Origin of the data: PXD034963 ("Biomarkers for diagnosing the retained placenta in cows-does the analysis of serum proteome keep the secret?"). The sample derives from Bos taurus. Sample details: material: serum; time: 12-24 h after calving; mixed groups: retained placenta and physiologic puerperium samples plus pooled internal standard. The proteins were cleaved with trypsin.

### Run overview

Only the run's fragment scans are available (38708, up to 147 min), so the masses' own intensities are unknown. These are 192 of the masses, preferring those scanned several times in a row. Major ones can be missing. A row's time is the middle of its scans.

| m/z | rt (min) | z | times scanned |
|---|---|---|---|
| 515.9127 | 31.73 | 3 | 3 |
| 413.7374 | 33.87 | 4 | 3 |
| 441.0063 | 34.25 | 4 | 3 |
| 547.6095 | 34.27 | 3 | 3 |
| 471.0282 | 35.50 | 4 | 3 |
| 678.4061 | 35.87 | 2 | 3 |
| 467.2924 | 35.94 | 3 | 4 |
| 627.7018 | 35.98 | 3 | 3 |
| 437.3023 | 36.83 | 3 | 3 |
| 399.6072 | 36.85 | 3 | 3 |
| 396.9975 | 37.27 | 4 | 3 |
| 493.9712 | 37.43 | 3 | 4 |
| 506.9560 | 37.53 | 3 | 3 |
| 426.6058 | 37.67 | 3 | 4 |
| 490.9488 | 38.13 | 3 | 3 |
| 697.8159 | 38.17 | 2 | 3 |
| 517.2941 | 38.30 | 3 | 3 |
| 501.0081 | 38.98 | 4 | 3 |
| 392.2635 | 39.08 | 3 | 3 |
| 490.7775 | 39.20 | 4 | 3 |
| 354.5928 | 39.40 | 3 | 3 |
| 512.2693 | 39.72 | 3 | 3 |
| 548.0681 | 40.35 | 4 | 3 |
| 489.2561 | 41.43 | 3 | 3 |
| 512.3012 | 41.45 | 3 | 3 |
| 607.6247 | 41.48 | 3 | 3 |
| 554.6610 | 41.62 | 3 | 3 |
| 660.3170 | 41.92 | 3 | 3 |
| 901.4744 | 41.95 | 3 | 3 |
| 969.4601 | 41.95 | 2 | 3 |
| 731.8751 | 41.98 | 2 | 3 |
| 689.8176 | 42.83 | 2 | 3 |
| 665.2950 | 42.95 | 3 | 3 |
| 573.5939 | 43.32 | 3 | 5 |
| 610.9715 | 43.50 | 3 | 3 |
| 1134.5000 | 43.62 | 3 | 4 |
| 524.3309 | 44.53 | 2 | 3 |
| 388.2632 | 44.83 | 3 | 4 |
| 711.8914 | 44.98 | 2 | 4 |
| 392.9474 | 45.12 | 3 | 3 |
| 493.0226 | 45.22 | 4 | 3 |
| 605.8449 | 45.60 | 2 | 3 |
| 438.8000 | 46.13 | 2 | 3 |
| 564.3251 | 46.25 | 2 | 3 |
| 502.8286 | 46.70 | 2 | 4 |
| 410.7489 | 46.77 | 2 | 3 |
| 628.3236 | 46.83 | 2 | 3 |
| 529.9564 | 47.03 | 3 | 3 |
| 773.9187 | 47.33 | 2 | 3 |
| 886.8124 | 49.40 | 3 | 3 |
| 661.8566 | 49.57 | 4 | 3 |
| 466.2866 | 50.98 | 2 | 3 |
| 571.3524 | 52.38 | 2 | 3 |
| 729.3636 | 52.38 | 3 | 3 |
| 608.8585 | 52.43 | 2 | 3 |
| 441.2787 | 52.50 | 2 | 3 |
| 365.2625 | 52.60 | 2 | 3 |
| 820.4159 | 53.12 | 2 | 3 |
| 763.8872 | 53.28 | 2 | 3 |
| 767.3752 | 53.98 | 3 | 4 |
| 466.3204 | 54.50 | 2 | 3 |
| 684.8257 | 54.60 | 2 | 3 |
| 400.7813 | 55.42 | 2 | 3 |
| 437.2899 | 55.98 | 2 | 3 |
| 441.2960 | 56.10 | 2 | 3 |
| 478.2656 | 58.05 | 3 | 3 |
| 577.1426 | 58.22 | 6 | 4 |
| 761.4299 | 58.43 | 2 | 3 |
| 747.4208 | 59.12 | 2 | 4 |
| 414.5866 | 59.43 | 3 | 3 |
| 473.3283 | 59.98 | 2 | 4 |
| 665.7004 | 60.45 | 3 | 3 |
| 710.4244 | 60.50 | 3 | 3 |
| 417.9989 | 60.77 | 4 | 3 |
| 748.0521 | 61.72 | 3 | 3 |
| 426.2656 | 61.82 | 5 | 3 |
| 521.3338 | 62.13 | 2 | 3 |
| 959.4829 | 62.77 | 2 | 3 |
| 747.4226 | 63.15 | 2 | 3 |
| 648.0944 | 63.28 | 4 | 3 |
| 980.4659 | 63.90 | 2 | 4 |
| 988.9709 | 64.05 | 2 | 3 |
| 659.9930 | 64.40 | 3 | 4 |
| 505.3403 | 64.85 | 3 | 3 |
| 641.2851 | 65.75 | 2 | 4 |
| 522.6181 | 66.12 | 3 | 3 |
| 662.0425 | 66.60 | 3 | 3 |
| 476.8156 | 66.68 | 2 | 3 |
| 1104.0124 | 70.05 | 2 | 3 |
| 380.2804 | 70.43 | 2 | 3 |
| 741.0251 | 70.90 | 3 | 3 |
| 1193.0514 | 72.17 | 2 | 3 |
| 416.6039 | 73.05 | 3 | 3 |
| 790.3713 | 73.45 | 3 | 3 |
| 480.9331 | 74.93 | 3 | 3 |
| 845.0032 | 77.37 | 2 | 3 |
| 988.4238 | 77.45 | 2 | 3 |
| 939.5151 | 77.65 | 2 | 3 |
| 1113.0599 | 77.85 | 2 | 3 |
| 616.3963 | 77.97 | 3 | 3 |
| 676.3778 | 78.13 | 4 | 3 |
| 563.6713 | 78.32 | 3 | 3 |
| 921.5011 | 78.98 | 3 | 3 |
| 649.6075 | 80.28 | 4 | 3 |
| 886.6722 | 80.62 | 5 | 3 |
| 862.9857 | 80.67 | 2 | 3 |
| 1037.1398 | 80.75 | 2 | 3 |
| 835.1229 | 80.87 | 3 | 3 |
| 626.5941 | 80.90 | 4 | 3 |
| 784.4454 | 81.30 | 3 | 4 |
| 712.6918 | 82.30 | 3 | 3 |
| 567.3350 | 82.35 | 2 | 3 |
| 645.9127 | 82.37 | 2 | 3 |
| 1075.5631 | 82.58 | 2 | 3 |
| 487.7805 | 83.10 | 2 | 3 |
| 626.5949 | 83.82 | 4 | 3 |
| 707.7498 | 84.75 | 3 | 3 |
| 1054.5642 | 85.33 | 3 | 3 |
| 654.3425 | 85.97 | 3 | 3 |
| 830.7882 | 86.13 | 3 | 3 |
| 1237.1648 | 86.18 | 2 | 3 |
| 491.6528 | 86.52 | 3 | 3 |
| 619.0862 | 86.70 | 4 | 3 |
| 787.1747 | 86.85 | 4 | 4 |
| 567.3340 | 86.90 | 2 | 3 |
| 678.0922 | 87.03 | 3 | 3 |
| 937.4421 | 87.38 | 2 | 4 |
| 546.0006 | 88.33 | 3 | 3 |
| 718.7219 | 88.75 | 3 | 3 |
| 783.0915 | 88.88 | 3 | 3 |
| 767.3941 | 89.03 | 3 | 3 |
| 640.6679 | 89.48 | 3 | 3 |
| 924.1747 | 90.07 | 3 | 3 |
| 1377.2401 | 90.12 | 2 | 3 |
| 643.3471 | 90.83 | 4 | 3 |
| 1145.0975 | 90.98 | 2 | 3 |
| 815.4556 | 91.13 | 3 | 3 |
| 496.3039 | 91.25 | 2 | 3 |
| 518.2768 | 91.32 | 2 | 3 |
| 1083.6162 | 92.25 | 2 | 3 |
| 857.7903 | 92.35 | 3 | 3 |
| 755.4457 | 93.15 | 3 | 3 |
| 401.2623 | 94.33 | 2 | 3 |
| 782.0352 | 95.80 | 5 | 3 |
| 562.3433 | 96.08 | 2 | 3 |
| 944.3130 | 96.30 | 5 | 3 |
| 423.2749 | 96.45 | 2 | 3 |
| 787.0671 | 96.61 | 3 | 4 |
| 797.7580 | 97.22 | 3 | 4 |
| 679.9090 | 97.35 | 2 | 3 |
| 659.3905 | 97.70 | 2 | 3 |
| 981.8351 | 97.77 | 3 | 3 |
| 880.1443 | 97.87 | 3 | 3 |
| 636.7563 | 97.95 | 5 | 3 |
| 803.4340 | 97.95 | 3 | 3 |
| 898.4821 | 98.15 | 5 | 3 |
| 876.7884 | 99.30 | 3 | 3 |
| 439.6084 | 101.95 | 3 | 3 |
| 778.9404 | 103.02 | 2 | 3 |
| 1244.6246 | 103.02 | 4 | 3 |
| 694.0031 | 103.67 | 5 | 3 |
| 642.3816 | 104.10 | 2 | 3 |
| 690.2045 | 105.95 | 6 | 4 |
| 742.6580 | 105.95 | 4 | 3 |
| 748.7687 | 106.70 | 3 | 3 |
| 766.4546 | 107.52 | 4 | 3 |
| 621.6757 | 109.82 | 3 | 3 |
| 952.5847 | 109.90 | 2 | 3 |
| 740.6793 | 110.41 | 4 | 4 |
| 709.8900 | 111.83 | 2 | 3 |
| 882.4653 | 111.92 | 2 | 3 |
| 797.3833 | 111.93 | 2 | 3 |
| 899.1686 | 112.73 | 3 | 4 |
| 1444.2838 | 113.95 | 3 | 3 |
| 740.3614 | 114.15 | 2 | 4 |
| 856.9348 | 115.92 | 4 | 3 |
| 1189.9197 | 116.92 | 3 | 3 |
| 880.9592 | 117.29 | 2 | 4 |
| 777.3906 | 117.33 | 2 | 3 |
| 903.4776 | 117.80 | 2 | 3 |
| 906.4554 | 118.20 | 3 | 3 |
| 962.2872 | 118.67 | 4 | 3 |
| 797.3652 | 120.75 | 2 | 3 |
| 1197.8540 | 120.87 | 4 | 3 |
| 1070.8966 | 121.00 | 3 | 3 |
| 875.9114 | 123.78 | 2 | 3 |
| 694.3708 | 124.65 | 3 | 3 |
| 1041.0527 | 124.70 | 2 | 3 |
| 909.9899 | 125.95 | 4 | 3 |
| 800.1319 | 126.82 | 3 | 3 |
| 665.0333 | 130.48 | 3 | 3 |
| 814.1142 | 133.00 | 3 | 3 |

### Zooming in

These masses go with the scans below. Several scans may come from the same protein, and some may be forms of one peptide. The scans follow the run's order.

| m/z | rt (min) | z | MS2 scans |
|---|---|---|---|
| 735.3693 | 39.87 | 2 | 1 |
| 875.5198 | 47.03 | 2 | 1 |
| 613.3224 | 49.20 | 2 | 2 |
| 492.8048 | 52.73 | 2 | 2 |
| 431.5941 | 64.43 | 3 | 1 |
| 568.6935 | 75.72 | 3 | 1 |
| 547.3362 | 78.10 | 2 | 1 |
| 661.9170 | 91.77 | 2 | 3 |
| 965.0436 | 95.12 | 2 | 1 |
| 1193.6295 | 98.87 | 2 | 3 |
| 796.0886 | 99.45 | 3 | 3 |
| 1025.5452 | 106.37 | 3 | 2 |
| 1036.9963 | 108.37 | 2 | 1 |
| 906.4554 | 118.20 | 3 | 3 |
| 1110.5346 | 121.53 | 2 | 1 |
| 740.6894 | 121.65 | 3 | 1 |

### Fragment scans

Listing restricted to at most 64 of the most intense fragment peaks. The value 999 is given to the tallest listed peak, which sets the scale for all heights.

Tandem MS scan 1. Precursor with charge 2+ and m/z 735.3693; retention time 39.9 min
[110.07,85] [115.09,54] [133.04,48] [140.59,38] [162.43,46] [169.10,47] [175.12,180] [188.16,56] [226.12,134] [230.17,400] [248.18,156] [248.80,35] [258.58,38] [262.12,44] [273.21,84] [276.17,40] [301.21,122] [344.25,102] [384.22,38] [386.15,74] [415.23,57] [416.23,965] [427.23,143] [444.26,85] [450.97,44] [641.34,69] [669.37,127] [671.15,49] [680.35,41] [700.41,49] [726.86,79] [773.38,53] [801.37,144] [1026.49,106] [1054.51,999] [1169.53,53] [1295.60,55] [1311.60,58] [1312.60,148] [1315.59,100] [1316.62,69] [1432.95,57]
Candidate: (tmt)-ADPQC(cam)PQPATR, probability 99%
Assigned peaks: 175.12 [y1], 276.17 [y2], 444.26 [y4], 669.37 [y6], 1054.51 [y9], 1169.53 [y10], 301.21 [b1], 416.23 [b2], 641.34 [b4], 801.37 [b5], 1026.49 [b7], 1295.60 [b10], 427.23 [y4-NH3], 273.21 [a1], 773.38 [a5], 726.86 [precursor-NH3++], 169.10 [internal PA], 226.12 [internal PQ], 386.15 [internal PQC(cam)], 133.04 [imm(C(cam))], 230.17 [tag ion]

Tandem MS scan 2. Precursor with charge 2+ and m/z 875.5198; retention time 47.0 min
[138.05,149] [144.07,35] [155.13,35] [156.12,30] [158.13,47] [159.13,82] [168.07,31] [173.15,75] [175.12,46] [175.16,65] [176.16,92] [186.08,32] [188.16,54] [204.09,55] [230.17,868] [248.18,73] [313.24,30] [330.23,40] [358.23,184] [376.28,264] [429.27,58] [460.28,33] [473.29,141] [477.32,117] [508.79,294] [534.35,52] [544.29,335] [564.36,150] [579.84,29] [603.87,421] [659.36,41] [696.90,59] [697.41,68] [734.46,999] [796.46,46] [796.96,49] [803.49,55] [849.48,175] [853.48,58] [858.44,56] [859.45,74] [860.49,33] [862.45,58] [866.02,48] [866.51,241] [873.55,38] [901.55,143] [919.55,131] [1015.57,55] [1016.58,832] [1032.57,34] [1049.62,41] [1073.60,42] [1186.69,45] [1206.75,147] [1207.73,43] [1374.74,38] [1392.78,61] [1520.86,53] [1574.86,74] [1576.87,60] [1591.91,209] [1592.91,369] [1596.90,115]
Candidate: (tmt)-QADK(tmt)N(deam)GISTK(tmt), probability 99%
Assigned peaks: 376.28 [y1], 477.32 [y2], 564.36 [y3], 734.46 [y5], 849.48 [y6], 1206.75 [y7], 603.87 [y7++], 696.90 [y9++], 358.23 [b1], 429.27 [b2], 544.29 [b3], 901.55 [b4], 1016.58 [b5], 508.79 [b5++], 1073.60 [b6], 1186.69 [b7], 1374.74 [b9], 330.23 [a1], 873.55 [a4], 866.51 [precursor-H2O++], 473.29 [internal DK(tmt)], 659.36 [internal ADK(tmt)N(deam)], 230.17 [tag ion], 697.41 [y9++ iso1]

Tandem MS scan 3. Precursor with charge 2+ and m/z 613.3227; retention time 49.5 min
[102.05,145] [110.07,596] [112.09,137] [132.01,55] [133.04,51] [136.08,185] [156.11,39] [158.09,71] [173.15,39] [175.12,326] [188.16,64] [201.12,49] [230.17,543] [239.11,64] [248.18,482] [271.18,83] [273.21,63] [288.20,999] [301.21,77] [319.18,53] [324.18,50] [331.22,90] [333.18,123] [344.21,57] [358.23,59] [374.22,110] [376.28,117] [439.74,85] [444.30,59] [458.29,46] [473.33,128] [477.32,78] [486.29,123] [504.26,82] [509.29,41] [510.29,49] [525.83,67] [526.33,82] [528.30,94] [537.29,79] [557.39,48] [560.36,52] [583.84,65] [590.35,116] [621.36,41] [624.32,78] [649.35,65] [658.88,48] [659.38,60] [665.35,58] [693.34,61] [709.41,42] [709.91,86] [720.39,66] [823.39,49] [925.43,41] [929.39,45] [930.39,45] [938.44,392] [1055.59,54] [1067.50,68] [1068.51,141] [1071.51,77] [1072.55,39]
Candidate: (tmt)-AGQYSSDLR, probability 99%
Assigned peaks: 175.12 [y1], 288.20 [y2], 925.43 [y8], 301.21 [b1], 358.23 [b2], 486.29 [b3], 649.35 [b4], 938.44 [b7], 158.09 [y1-NH3], 271.18 [y2-NH3], 273.21 [a1], 458.29 [a3], 621.36 [a4], 112.09 [imm(R-NH3)], 136.08 [imm(Y)], 230.17 [tag ion]
Likely co-fragmented peptide: (tmt)-NPSHVNELC(cam)SPK(tmt)/3 at m/z 614.00, with 376.28 [y1], 473.33 [y2], 528.30 [b3], 560.36 [y3], 665.35 [b4], 720.39 [y4]

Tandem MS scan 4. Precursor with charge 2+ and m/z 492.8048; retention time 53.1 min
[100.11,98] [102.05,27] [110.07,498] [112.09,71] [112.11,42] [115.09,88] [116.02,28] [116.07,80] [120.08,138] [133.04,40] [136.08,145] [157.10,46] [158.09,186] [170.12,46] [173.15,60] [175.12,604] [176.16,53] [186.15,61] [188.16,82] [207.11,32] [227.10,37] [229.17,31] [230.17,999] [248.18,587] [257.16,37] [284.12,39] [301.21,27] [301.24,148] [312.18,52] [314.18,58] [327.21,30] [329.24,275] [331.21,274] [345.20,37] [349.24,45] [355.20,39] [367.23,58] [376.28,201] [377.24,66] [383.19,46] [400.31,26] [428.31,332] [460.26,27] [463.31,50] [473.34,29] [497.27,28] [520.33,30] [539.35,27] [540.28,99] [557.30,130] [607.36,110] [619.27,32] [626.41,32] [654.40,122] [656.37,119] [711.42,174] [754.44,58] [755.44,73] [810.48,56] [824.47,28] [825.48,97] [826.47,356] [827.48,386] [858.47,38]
Candidate: (tmt)-VVPEGVR, probability 99%
Assigned peaks: 175.12 [y1], 331.21 [y3], 557.30 [y5], 656.37 [y6], 329.24 [b1], 428.31 [b2], 654.40 [b4], 711.42 [b5], 158.09 [y1-NH3], 257.16 [y2-NH3], 314.18 [y3-NH3], 540.28 [y5-NH3], 301.24 [a1], 400.31 [a2], 284.12 [internal PEG], 383.19 [internal VPEG], 102.05 [imm(E)], 112.09 [imm(R-NH3)], 230.17 [tag ion]

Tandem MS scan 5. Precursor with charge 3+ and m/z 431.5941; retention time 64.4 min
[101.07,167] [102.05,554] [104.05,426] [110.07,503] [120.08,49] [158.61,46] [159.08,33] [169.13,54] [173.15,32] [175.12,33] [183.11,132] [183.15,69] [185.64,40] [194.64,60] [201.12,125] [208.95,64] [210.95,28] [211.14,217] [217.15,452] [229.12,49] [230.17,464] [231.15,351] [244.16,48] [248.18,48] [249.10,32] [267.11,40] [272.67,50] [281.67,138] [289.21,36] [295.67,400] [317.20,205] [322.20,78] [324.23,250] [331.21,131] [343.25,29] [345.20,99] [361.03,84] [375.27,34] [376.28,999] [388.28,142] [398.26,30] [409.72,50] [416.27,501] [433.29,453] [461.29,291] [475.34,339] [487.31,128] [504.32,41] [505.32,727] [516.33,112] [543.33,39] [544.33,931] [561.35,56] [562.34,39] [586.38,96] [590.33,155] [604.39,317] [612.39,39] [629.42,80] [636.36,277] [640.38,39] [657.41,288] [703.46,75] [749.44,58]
Candidate: (tmt)-SVQLMEK(tmt), probability 99%
Assigned peaks: 376.28 [y1], 505.32 [y2], 636.36 [y3], 749.44 [y4], 317.20 [b1], 416.27 [b2], 544.33 [b3], 657.41 [b4], 487.31 [y2-H2O], 244.16 [y2-H2O++], 398.26 [b2-H2O], 640.38 [b4-NH3], 289.21 [a1], 388.28 [a2], 516.33 [a3], 629.42 [a4], 101.07 [imm(Q)], 102.05 [imm(E)], 104.05 [imm(M)], 230.17 [tag ion]

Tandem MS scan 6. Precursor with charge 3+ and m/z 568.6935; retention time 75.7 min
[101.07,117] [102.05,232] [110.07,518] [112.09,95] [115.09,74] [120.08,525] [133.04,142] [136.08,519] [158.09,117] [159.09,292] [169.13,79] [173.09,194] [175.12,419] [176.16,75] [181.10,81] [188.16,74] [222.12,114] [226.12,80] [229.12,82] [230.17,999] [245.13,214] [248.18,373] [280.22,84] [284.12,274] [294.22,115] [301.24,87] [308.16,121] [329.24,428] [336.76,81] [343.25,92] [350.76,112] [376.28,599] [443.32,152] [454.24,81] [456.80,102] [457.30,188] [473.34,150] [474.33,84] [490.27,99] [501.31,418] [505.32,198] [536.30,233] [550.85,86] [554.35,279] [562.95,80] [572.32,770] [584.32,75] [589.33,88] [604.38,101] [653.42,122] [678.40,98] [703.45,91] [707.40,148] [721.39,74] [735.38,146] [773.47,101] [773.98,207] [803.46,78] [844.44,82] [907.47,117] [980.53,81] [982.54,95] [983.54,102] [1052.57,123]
Candidate: (tmt)-K(tmt)IWDVVEK(tmt), probability 99%
Assigned peaks: 376.28 [y1], 505.32 [y2], 604.38 [y3], 703.45 [y4], 294.22 [b1++], 350.76 [b2++], 501.31 [b4++], 550.85 [b5++], 102.05 [imm(E)], 159.09 [imm(W)], 230.17 [tag ion]

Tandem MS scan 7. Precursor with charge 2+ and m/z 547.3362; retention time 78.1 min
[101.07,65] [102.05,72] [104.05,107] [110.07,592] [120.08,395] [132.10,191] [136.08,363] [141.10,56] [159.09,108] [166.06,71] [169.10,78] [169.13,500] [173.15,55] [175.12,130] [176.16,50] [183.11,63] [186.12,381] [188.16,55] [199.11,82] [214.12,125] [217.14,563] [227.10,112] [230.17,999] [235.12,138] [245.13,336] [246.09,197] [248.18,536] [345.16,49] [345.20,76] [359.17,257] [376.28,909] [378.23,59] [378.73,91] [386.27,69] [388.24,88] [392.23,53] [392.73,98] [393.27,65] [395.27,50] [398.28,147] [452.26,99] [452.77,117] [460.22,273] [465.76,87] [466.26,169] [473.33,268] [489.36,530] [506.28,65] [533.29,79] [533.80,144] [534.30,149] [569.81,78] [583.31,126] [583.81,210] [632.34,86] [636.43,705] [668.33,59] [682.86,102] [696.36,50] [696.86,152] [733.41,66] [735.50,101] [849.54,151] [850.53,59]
Candidate: LMNVFLK(tmt), probability 98%
Assigned peaks: 376.28 [y1], 489.36 [y2], 636.43 [y3], 735.50 [y4], 849.54 [y5], 245.13 [b2], 359.17 [b3], 217.14 [a2], 345.16 [internal MNV], 104.05 [imm(M)], 120.08 [imm(F)], 230.17 [tag ion]

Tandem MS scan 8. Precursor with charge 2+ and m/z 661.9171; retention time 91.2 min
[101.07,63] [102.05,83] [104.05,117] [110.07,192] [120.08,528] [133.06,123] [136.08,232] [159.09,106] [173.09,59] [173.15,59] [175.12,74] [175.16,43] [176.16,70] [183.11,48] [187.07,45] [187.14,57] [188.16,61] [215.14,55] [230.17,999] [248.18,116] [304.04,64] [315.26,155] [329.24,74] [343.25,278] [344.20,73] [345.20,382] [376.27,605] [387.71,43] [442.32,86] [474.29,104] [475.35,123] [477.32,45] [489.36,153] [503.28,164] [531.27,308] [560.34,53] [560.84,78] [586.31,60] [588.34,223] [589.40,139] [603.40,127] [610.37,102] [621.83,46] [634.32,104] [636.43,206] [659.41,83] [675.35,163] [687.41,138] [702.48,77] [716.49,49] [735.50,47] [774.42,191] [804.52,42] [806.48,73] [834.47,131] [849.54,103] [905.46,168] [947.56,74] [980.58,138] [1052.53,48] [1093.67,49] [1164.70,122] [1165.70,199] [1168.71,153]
Against scan 7, the neutral mass is about 229.16 Da heavier. The peaks in common include that scan's y1, y2, y3, y4 and y5. Moved by the same mass: that scan's b2 to 474.29, b3 to 588.34.
Candidate: (tmt)-LMNVFLK(tmt), probability 99%
Assigned peaks: 376.27 [y1], 489.36 [y2], 636.43 [y3], 735.50 [y4], 849.54 [y5], 980.58 [y6], 343.25 [b1], 474.29 [b2], 588.34 [b3], 687.41 [b4], 834.47 [b5], 947.56 [b6], 315.26 [a1], 560.34 [a3], 659.41 [a4], 806.48 [a5], 104.05 [imm(M)], 120.08 [imm(F)], 230.17 [tag ion]

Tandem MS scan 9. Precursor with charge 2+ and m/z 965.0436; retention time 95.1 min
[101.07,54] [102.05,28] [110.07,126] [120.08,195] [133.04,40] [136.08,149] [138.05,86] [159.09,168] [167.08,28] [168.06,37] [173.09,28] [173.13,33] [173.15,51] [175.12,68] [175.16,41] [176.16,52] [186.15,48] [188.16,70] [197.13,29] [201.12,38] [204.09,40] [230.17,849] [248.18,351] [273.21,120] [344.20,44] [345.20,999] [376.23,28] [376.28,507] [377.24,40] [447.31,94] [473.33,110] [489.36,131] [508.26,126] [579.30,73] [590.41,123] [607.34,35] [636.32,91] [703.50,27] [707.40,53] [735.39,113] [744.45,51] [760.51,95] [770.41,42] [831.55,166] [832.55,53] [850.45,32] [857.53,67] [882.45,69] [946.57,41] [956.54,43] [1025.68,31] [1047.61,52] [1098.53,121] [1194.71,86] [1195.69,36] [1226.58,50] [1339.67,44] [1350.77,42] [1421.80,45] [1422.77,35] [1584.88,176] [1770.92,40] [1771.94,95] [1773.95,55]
Candidate: (tmt)-N(deam)YAGVFTDAGLTLK(tmt), probability 99%
Assigned peaks: 376.28 [y1], 489.36 [y2], 590.41 [y3], 703.50 [y4], 760.51 [y5], 831.55 [y6], 946.57 [y7], 1047.61 [y8], 1194.71 [y9], 1350.77 [y11], 1421.80 [y12], 1584.88 [y13], 345.20 [b1], 508.26 [b2], 579.30 [b3], 636.32 [b4], 735.39 [b5], 882.45 [b6], 1098.53 [b8], 1226.58 [b10], 1339.67 [b11], 707.40 [a5], 956.54 [precursor-NH3++], 120.08 [imm(F)], 136.08 [imm(Y)], 230.17 [tag ion]

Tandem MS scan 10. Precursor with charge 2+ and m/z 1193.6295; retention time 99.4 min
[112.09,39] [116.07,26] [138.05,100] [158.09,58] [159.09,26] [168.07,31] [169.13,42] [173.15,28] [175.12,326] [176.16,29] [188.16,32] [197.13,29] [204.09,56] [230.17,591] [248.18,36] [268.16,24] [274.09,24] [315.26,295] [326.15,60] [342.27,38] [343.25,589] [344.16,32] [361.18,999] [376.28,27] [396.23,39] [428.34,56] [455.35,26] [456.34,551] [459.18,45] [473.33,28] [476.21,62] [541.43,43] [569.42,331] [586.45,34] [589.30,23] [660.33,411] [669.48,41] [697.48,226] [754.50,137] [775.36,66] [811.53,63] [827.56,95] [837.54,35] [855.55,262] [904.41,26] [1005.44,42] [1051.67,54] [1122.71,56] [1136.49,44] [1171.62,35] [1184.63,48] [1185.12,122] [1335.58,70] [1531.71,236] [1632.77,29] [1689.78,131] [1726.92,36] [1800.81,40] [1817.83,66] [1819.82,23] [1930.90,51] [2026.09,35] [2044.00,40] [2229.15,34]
Candidate: (tmt)-ILLQGTPVAQMTEDAIDGER, probability 99%
Assigned peaks: 175.12 [y1], 361.18 [y3], 476.21 [y4], 589.30 [y5], 660.33 [y6], 775.36 [y7], 904.41 [y8], 1005.44 [y9], 1136.49 [y10], 1335.58 [y12], 1531.71 [y14], 1632.77 [y15], 1689.78 [y16], 1817.83 [y17], 1930.90 [y18], 2044.00 [y19], 343.25 [b1], 456.34 [b2], 569.42 [b3], 697.48 [b4], 754.50 [b5], 855.55 [b6], 1051.67 [b8], 1122.71 [b9], 1726.92 [b14], 2026.09 [b17], 158.09 [y1-NH3], 344.16 [y3-NH3], 459.18 [y4-NH3], 1800.81 [y17-NH3], 837.54 [b6-H2O], 315.26 [a1], 428.34 [a2], 541.43 [a3], 669.48 [a4], 827.56 [a6], 1184.63 [precursor-H2O++], 1185.12 [precursor-NH3++], 169.13 [internal PV-CO], 197.13 [internal PV], 268.16 [internal PVA], 396.23 [internal PVAQ], 112.09 [imm(R-NH3)], 230.17 [tag ion]

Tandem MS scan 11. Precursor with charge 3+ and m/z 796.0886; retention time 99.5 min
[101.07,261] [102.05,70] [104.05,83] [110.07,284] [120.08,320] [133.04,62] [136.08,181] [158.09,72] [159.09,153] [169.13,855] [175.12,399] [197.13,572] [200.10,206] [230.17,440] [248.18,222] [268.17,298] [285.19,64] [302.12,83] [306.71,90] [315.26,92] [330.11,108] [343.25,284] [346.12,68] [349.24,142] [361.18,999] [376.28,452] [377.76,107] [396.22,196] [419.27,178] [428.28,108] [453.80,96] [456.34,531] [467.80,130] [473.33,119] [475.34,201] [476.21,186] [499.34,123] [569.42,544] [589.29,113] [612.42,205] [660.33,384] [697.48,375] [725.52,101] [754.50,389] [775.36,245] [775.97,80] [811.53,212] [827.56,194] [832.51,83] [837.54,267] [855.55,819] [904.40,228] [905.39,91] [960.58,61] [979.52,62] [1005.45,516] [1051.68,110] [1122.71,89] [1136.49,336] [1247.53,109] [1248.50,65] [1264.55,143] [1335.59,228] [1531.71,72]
Same neutral mass as scan 10, in a different charge state and at about the same time. Shared peaks include scan 10's y5, y6, y7, y8, y9, y10, y12 and y14.
Candidate: (tmt)-ILLQGTPVAQMTEDAIDGER, probability 99%
Assigned peaks: 175.12 [y1], 361.18 [y3], 476.21 [y4], 589.29 [y5], 660.33 [y6], 775.36 [y7], 904.40 [y8], 1005.45 [y9], 1136.49 [y10], 1264.55 [y11], 1335.59 [y12], 1531.71 [y14], 343.25 [b1], 456.34 [b2], 569.42 [b3], 697.48 [b4], 754.50 [b5], 855.55 [b6], 1051.68 [b8], 1122.71 [b9], 158.09 [y1-NH3], 1247.53 [y11-NH3], 837.54 [b6-H2O], 315.26 [a1], 827.56 [a6], 169.13 [internal PV-CO], 197.13 [internal PV], 200.10 [internal AQ], 268.17 [internal PVA], 346.12 [internal TED], 396.22 [internal PVAQ], 101.07 [imm(Q)], 102.05 [imm(E)], 104.05 [imm(M)], 230.17 [tag ion]

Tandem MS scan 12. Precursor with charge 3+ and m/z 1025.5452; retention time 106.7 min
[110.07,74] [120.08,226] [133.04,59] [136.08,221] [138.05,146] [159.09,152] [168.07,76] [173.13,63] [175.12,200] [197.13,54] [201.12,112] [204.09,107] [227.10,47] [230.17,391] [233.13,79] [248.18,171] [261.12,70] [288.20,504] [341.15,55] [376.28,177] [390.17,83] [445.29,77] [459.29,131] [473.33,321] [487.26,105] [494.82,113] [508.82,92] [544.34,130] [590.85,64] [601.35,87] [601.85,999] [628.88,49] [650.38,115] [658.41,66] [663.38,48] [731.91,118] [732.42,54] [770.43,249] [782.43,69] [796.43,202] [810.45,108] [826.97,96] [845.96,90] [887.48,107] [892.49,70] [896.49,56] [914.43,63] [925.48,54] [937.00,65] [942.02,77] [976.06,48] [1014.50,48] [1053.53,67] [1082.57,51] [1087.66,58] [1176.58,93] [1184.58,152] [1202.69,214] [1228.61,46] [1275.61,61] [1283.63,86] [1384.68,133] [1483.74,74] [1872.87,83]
Candidate: (tmt)-K(tmt)GIC(cam)VADPYEVTVMQDFFIDLR, probability 99%
Assigned peaks: 175.12 [y1], 288.20 [y2], 663.38 [y5], 810.45 [y6], 925.48 [y7], 1053.53 [y8], 1184.58 [y9], 1283.63 [y10], 1384.68 [y11], 1483.74 [y12], 459.29 [b4++], 508.82 [b5++], 1087.66 [b6], 544.34 [b6++], 1202.69 [b7], 601.85 [b7++], 650.38 [b8++], 731.91 [b9++], 796.43 [b10++], 845.96 [b11++], 896.49 [b12++], 887.48 [b12-H2O++], 937.00 [b13-H2O++], 173.13 [internal VT-CO], 201.12 [internal VT], 233.13 [internal PY-CO], 261.12 [internal PY], 390.17 [internal PYE], 120.08 [imm(F)], 133.04 [imm(C(cam))], 136.08 [imm(Y)], 230.17 [tag ion]

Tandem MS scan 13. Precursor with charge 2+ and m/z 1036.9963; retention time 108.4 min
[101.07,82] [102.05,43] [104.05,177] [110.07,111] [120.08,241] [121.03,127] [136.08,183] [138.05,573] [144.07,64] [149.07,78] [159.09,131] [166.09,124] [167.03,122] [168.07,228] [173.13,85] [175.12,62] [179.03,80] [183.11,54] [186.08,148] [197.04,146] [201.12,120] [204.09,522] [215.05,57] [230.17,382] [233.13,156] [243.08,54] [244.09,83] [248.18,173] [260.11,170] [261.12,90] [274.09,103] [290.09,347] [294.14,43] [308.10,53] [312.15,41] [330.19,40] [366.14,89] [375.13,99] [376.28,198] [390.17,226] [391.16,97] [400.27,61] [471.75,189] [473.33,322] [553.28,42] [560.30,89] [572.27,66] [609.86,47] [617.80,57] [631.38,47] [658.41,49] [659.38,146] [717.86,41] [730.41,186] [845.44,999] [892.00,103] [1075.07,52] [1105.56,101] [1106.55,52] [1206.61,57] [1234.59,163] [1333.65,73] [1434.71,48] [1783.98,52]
Candidate: (tmt)-GIC(cam)VADPYEVTVMQDF, probability 99%
Assigned peaks: 166.09 [y1], 400.27 [b2], 560.30 [b3], 659.38 [b4], 730.41 [b5], 845.44 [b6], 1105.56 [b8], 1234.59 [b9], 1333.65 [b10], 1434.71 [b11], 391.16 [y3-H2O], 631.38 [a4], 1206.61 [a9], 375.13 [internal MQD], 390.17 [internal PYE], 101.07 [imm(Q)], 102.05 [imm(E)], 104.05 [imm(M)], 120.08 [imm(F)], 136.08 [imm(Y)], 230.17 [tag ion]

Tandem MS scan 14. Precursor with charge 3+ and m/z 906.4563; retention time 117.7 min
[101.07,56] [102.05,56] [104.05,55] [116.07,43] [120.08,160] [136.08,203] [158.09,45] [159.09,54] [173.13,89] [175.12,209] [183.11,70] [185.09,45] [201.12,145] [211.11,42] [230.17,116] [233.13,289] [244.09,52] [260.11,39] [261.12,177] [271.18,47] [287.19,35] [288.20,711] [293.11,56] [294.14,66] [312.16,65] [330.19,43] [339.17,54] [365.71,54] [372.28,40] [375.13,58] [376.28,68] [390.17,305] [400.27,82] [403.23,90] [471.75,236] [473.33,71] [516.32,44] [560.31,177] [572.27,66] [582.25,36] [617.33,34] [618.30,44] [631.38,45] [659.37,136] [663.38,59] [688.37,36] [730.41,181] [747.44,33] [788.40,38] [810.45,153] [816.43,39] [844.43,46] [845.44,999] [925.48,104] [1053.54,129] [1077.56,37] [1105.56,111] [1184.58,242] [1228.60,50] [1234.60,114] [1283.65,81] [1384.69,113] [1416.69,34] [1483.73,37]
Against scan 12, the neutral mass is about 357.27 Da lighter. Recurring here: scan 12's y2, y5, y6, y7, y8, y9, y10 and y11. Shifted by that mass: that scan's b6 to 730.41 (b5 here), b7 to 845.44 (b6 here).
Candidate: (tmt)-GIC(cam)VADPYEVTVMQDFFIDLR, probability 99%
Assigned peaks: 175.12 [y1], 288.20 [y2], 403.23 [y3], 516.32 [y4], 663.38 [y5], 810.45 [y6], 925.48 [y7], 1053.54 [y8], 1184.58 [y9], 1283.65 [y10], 1384.69 [y11], 287.19 [b1], 400.27 [b2], 560.31 [b3], 659.37 [b4], 730.41 [b5], 845.44 [b6], 1105.56 [b8], 1234.60 [b9], 158.09 [y1-NH3], 271.18 [y2-NH3], 372.28 [a2], 631.38 [a4], 1077.56 [a8], 173.13 [internal VT-CO], 183.11 [internal VT-H2O], 201.12 [internal VT], 233.13 [internal PY-CO], 244.09 [internal QD], 260.11 [internal C(cam)V], 261.12 [internal PY], 293.11 [internal YE], 375.13 [internal MQD], 390.17 [internal PYE], 101.07 [imm(Q)], 102.05 [imm(E)], 104.05 [imm(M)], 120.08 [imm(F)], 136.08 [imm(Y)], 230.17 [tag ion]

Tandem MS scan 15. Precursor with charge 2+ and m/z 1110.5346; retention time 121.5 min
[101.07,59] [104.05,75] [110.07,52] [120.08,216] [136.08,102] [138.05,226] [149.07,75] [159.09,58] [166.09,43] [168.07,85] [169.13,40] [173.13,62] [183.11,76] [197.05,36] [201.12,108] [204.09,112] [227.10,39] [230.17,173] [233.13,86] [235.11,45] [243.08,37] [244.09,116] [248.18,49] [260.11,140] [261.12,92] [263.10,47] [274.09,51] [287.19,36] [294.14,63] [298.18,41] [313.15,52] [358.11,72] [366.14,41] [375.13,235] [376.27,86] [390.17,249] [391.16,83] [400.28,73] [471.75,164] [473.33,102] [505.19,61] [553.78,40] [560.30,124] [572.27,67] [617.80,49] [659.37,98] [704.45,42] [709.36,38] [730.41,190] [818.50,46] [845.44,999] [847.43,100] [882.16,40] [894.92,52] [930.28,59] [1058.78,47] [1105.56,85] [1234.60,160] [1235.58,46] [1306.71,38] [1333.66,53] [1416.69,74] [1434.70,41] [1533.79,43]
Relative to scan 13, the neutral mass is about 147.08 Da heavier. Shared peaks include that scan's b4, b5, b6, b8, b9, b10, b11 and y1.
Candidate: (tmt)-GIC(cam)VADPYEVTVMQDFF, probability 99%
Assigned peaks: 166.09 [y1], 313.15 [y2], 287.19 [b1], 400.28 [b2], 560.30 [b3], 659.37 [b4], 730.41 [b5], 845.44 [b6], 1105.56 [b8], 1234.60 [b9], 1333.66 [b10], 1434.70 [b11], 1533.79 [b12], 1416.69 [b11-H2O], 375.13 [internal MQD], 390.17 [internal PYE], 391.16 [internal QDF], 505.19 [internal DPYE], 101.07 [imm(Q)], 104.05 [imm(M)], 120.08 [imm(F)], 136.08 [imm(Y)], 230.17 [tag ion]

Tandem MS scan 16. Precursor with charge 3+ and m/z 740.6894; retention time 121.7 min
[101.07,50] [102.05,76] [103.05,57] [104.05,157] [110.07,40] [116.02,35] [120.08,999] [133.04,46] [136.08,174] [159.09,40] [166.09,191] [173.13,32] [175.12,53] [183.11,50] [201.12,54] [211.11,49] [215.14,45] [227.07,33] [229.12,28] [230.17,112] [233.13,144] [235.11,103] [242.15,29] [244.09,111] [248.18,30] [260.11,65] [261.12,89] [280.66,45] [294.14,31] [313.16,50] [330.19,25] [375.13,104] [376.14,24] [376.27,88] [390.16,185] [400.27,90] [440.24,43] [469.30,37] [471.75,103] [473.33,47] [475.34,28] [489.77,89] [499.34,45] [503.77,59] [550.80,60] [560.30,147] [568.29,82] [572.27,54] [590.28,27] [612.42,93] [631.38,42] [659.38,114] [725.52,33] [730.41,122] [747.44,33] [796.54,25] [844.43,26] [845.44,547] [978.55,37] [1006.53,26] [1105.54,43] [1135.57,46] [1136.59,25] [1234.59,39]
Same neutral mass as scan 15, at another charge and at about the same time. Shared peaks include scan 15's b3, b4, b5, b6, b8, b9, y1 and y2.
Candidate: (tmt)-GIC(cam)VADPYEVTVMQDFF, probability 99%
Assigned peaks: 166.09 [y1], 313.16 [y2], 400.27 [b2], 560.30 [b3], 659.38 [b4], 730.41 [b5], 845.44 [b6], 1105.54 [b8], 1234.59 [b9], 631.38 [a4], 173.13 [internal VT-CO], 183.11 [internal VT-H2O], 201.12 [internal VT], 211.11 [internal EV-H2O], 229.12 [internal EV], 233.13 [internal PY-CO], 244.09 [internal QD], 260.11 [internal C(cam)V], 261.12 [internal PY], 375.13 [internal MQD], 390.16 [internal PYE], 590.28 [internal PYEVT], 101.07 [imm(Q)], 102.05 [imm(E)], 104.05 [imm(M)], 120.08 [imm(F)], 133.04 [imm(C(cam))], 136.08 [imm(Y)], 230.17 [tag ion]

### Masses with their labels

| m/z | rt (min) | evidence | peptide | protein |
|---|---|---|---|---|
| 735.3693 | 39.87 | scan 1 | (tmt)-ADPQC(cam)PQPATR | C3 |
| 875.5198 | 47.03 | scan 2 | (tmt)-QADK(tmt)N(deam)GISTK(tmt) | C3 |
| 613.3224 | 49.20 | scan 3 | (tmt)-AGQYSSDLR | C3 |
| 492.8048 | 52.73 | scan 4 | (tmt)-VVPEGVR | C3 |
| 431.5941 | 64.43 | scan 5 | (tmt)-SVQLMEK(tmt) | C3 |
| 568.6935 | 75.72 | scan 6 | (tmt)-K(tmt)IWDVVEK(tmt) | C3 |
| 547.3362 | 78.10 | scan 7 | LMNVFLK(tmt) | C3 |
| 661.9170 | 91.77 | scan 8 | (tmt)-LMNVFLK(tmt) | C3 |
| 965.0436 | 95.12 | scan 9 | (tmt)-N(deam)YAGVFTDAGLTLK(tmt) | C3 |
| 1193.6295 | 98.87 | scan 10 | (tmt)-ILLQGTPVAQMTEDAIDGER | C3 |
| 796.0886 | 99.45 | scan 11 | (tmt)-ILLQGTPVAQMTEDAIDGER | C3 |
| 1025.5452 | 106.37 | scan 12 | (tmt)-K(tmt)GIC(cam)VADPYEVTVMQDFFIDLR | C3 |
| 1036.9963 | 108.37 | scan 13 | (tmt)-GIC(cam)VADPYEVTVMQDF | C3 |
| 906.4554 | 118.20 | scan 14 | (tmt)-GIC(cam)VADPYEVTVMQDFFIDLR | C3 |
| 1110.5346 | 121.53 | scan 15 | (tmt)-GIC(cam)VADPYEVTVMQDFF | C3 |
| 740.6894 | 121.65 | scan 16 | (tmt)-GIC(cam)VADPYEVTVMQDFF | C3 |

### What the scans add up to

- Scans 1, 2, 3, 4, 5, 6, 7, 8, 9, 10, 11, 12, 13, 14, 15 and 16: 13 peptides of Complement C3 (C3, Q2UVX4). These scans cover residues 613-620, 632-645, 656-666, 670-676, 681-689, 779-795, 812-833, 930-936 and 979-998 of its 1661 residues.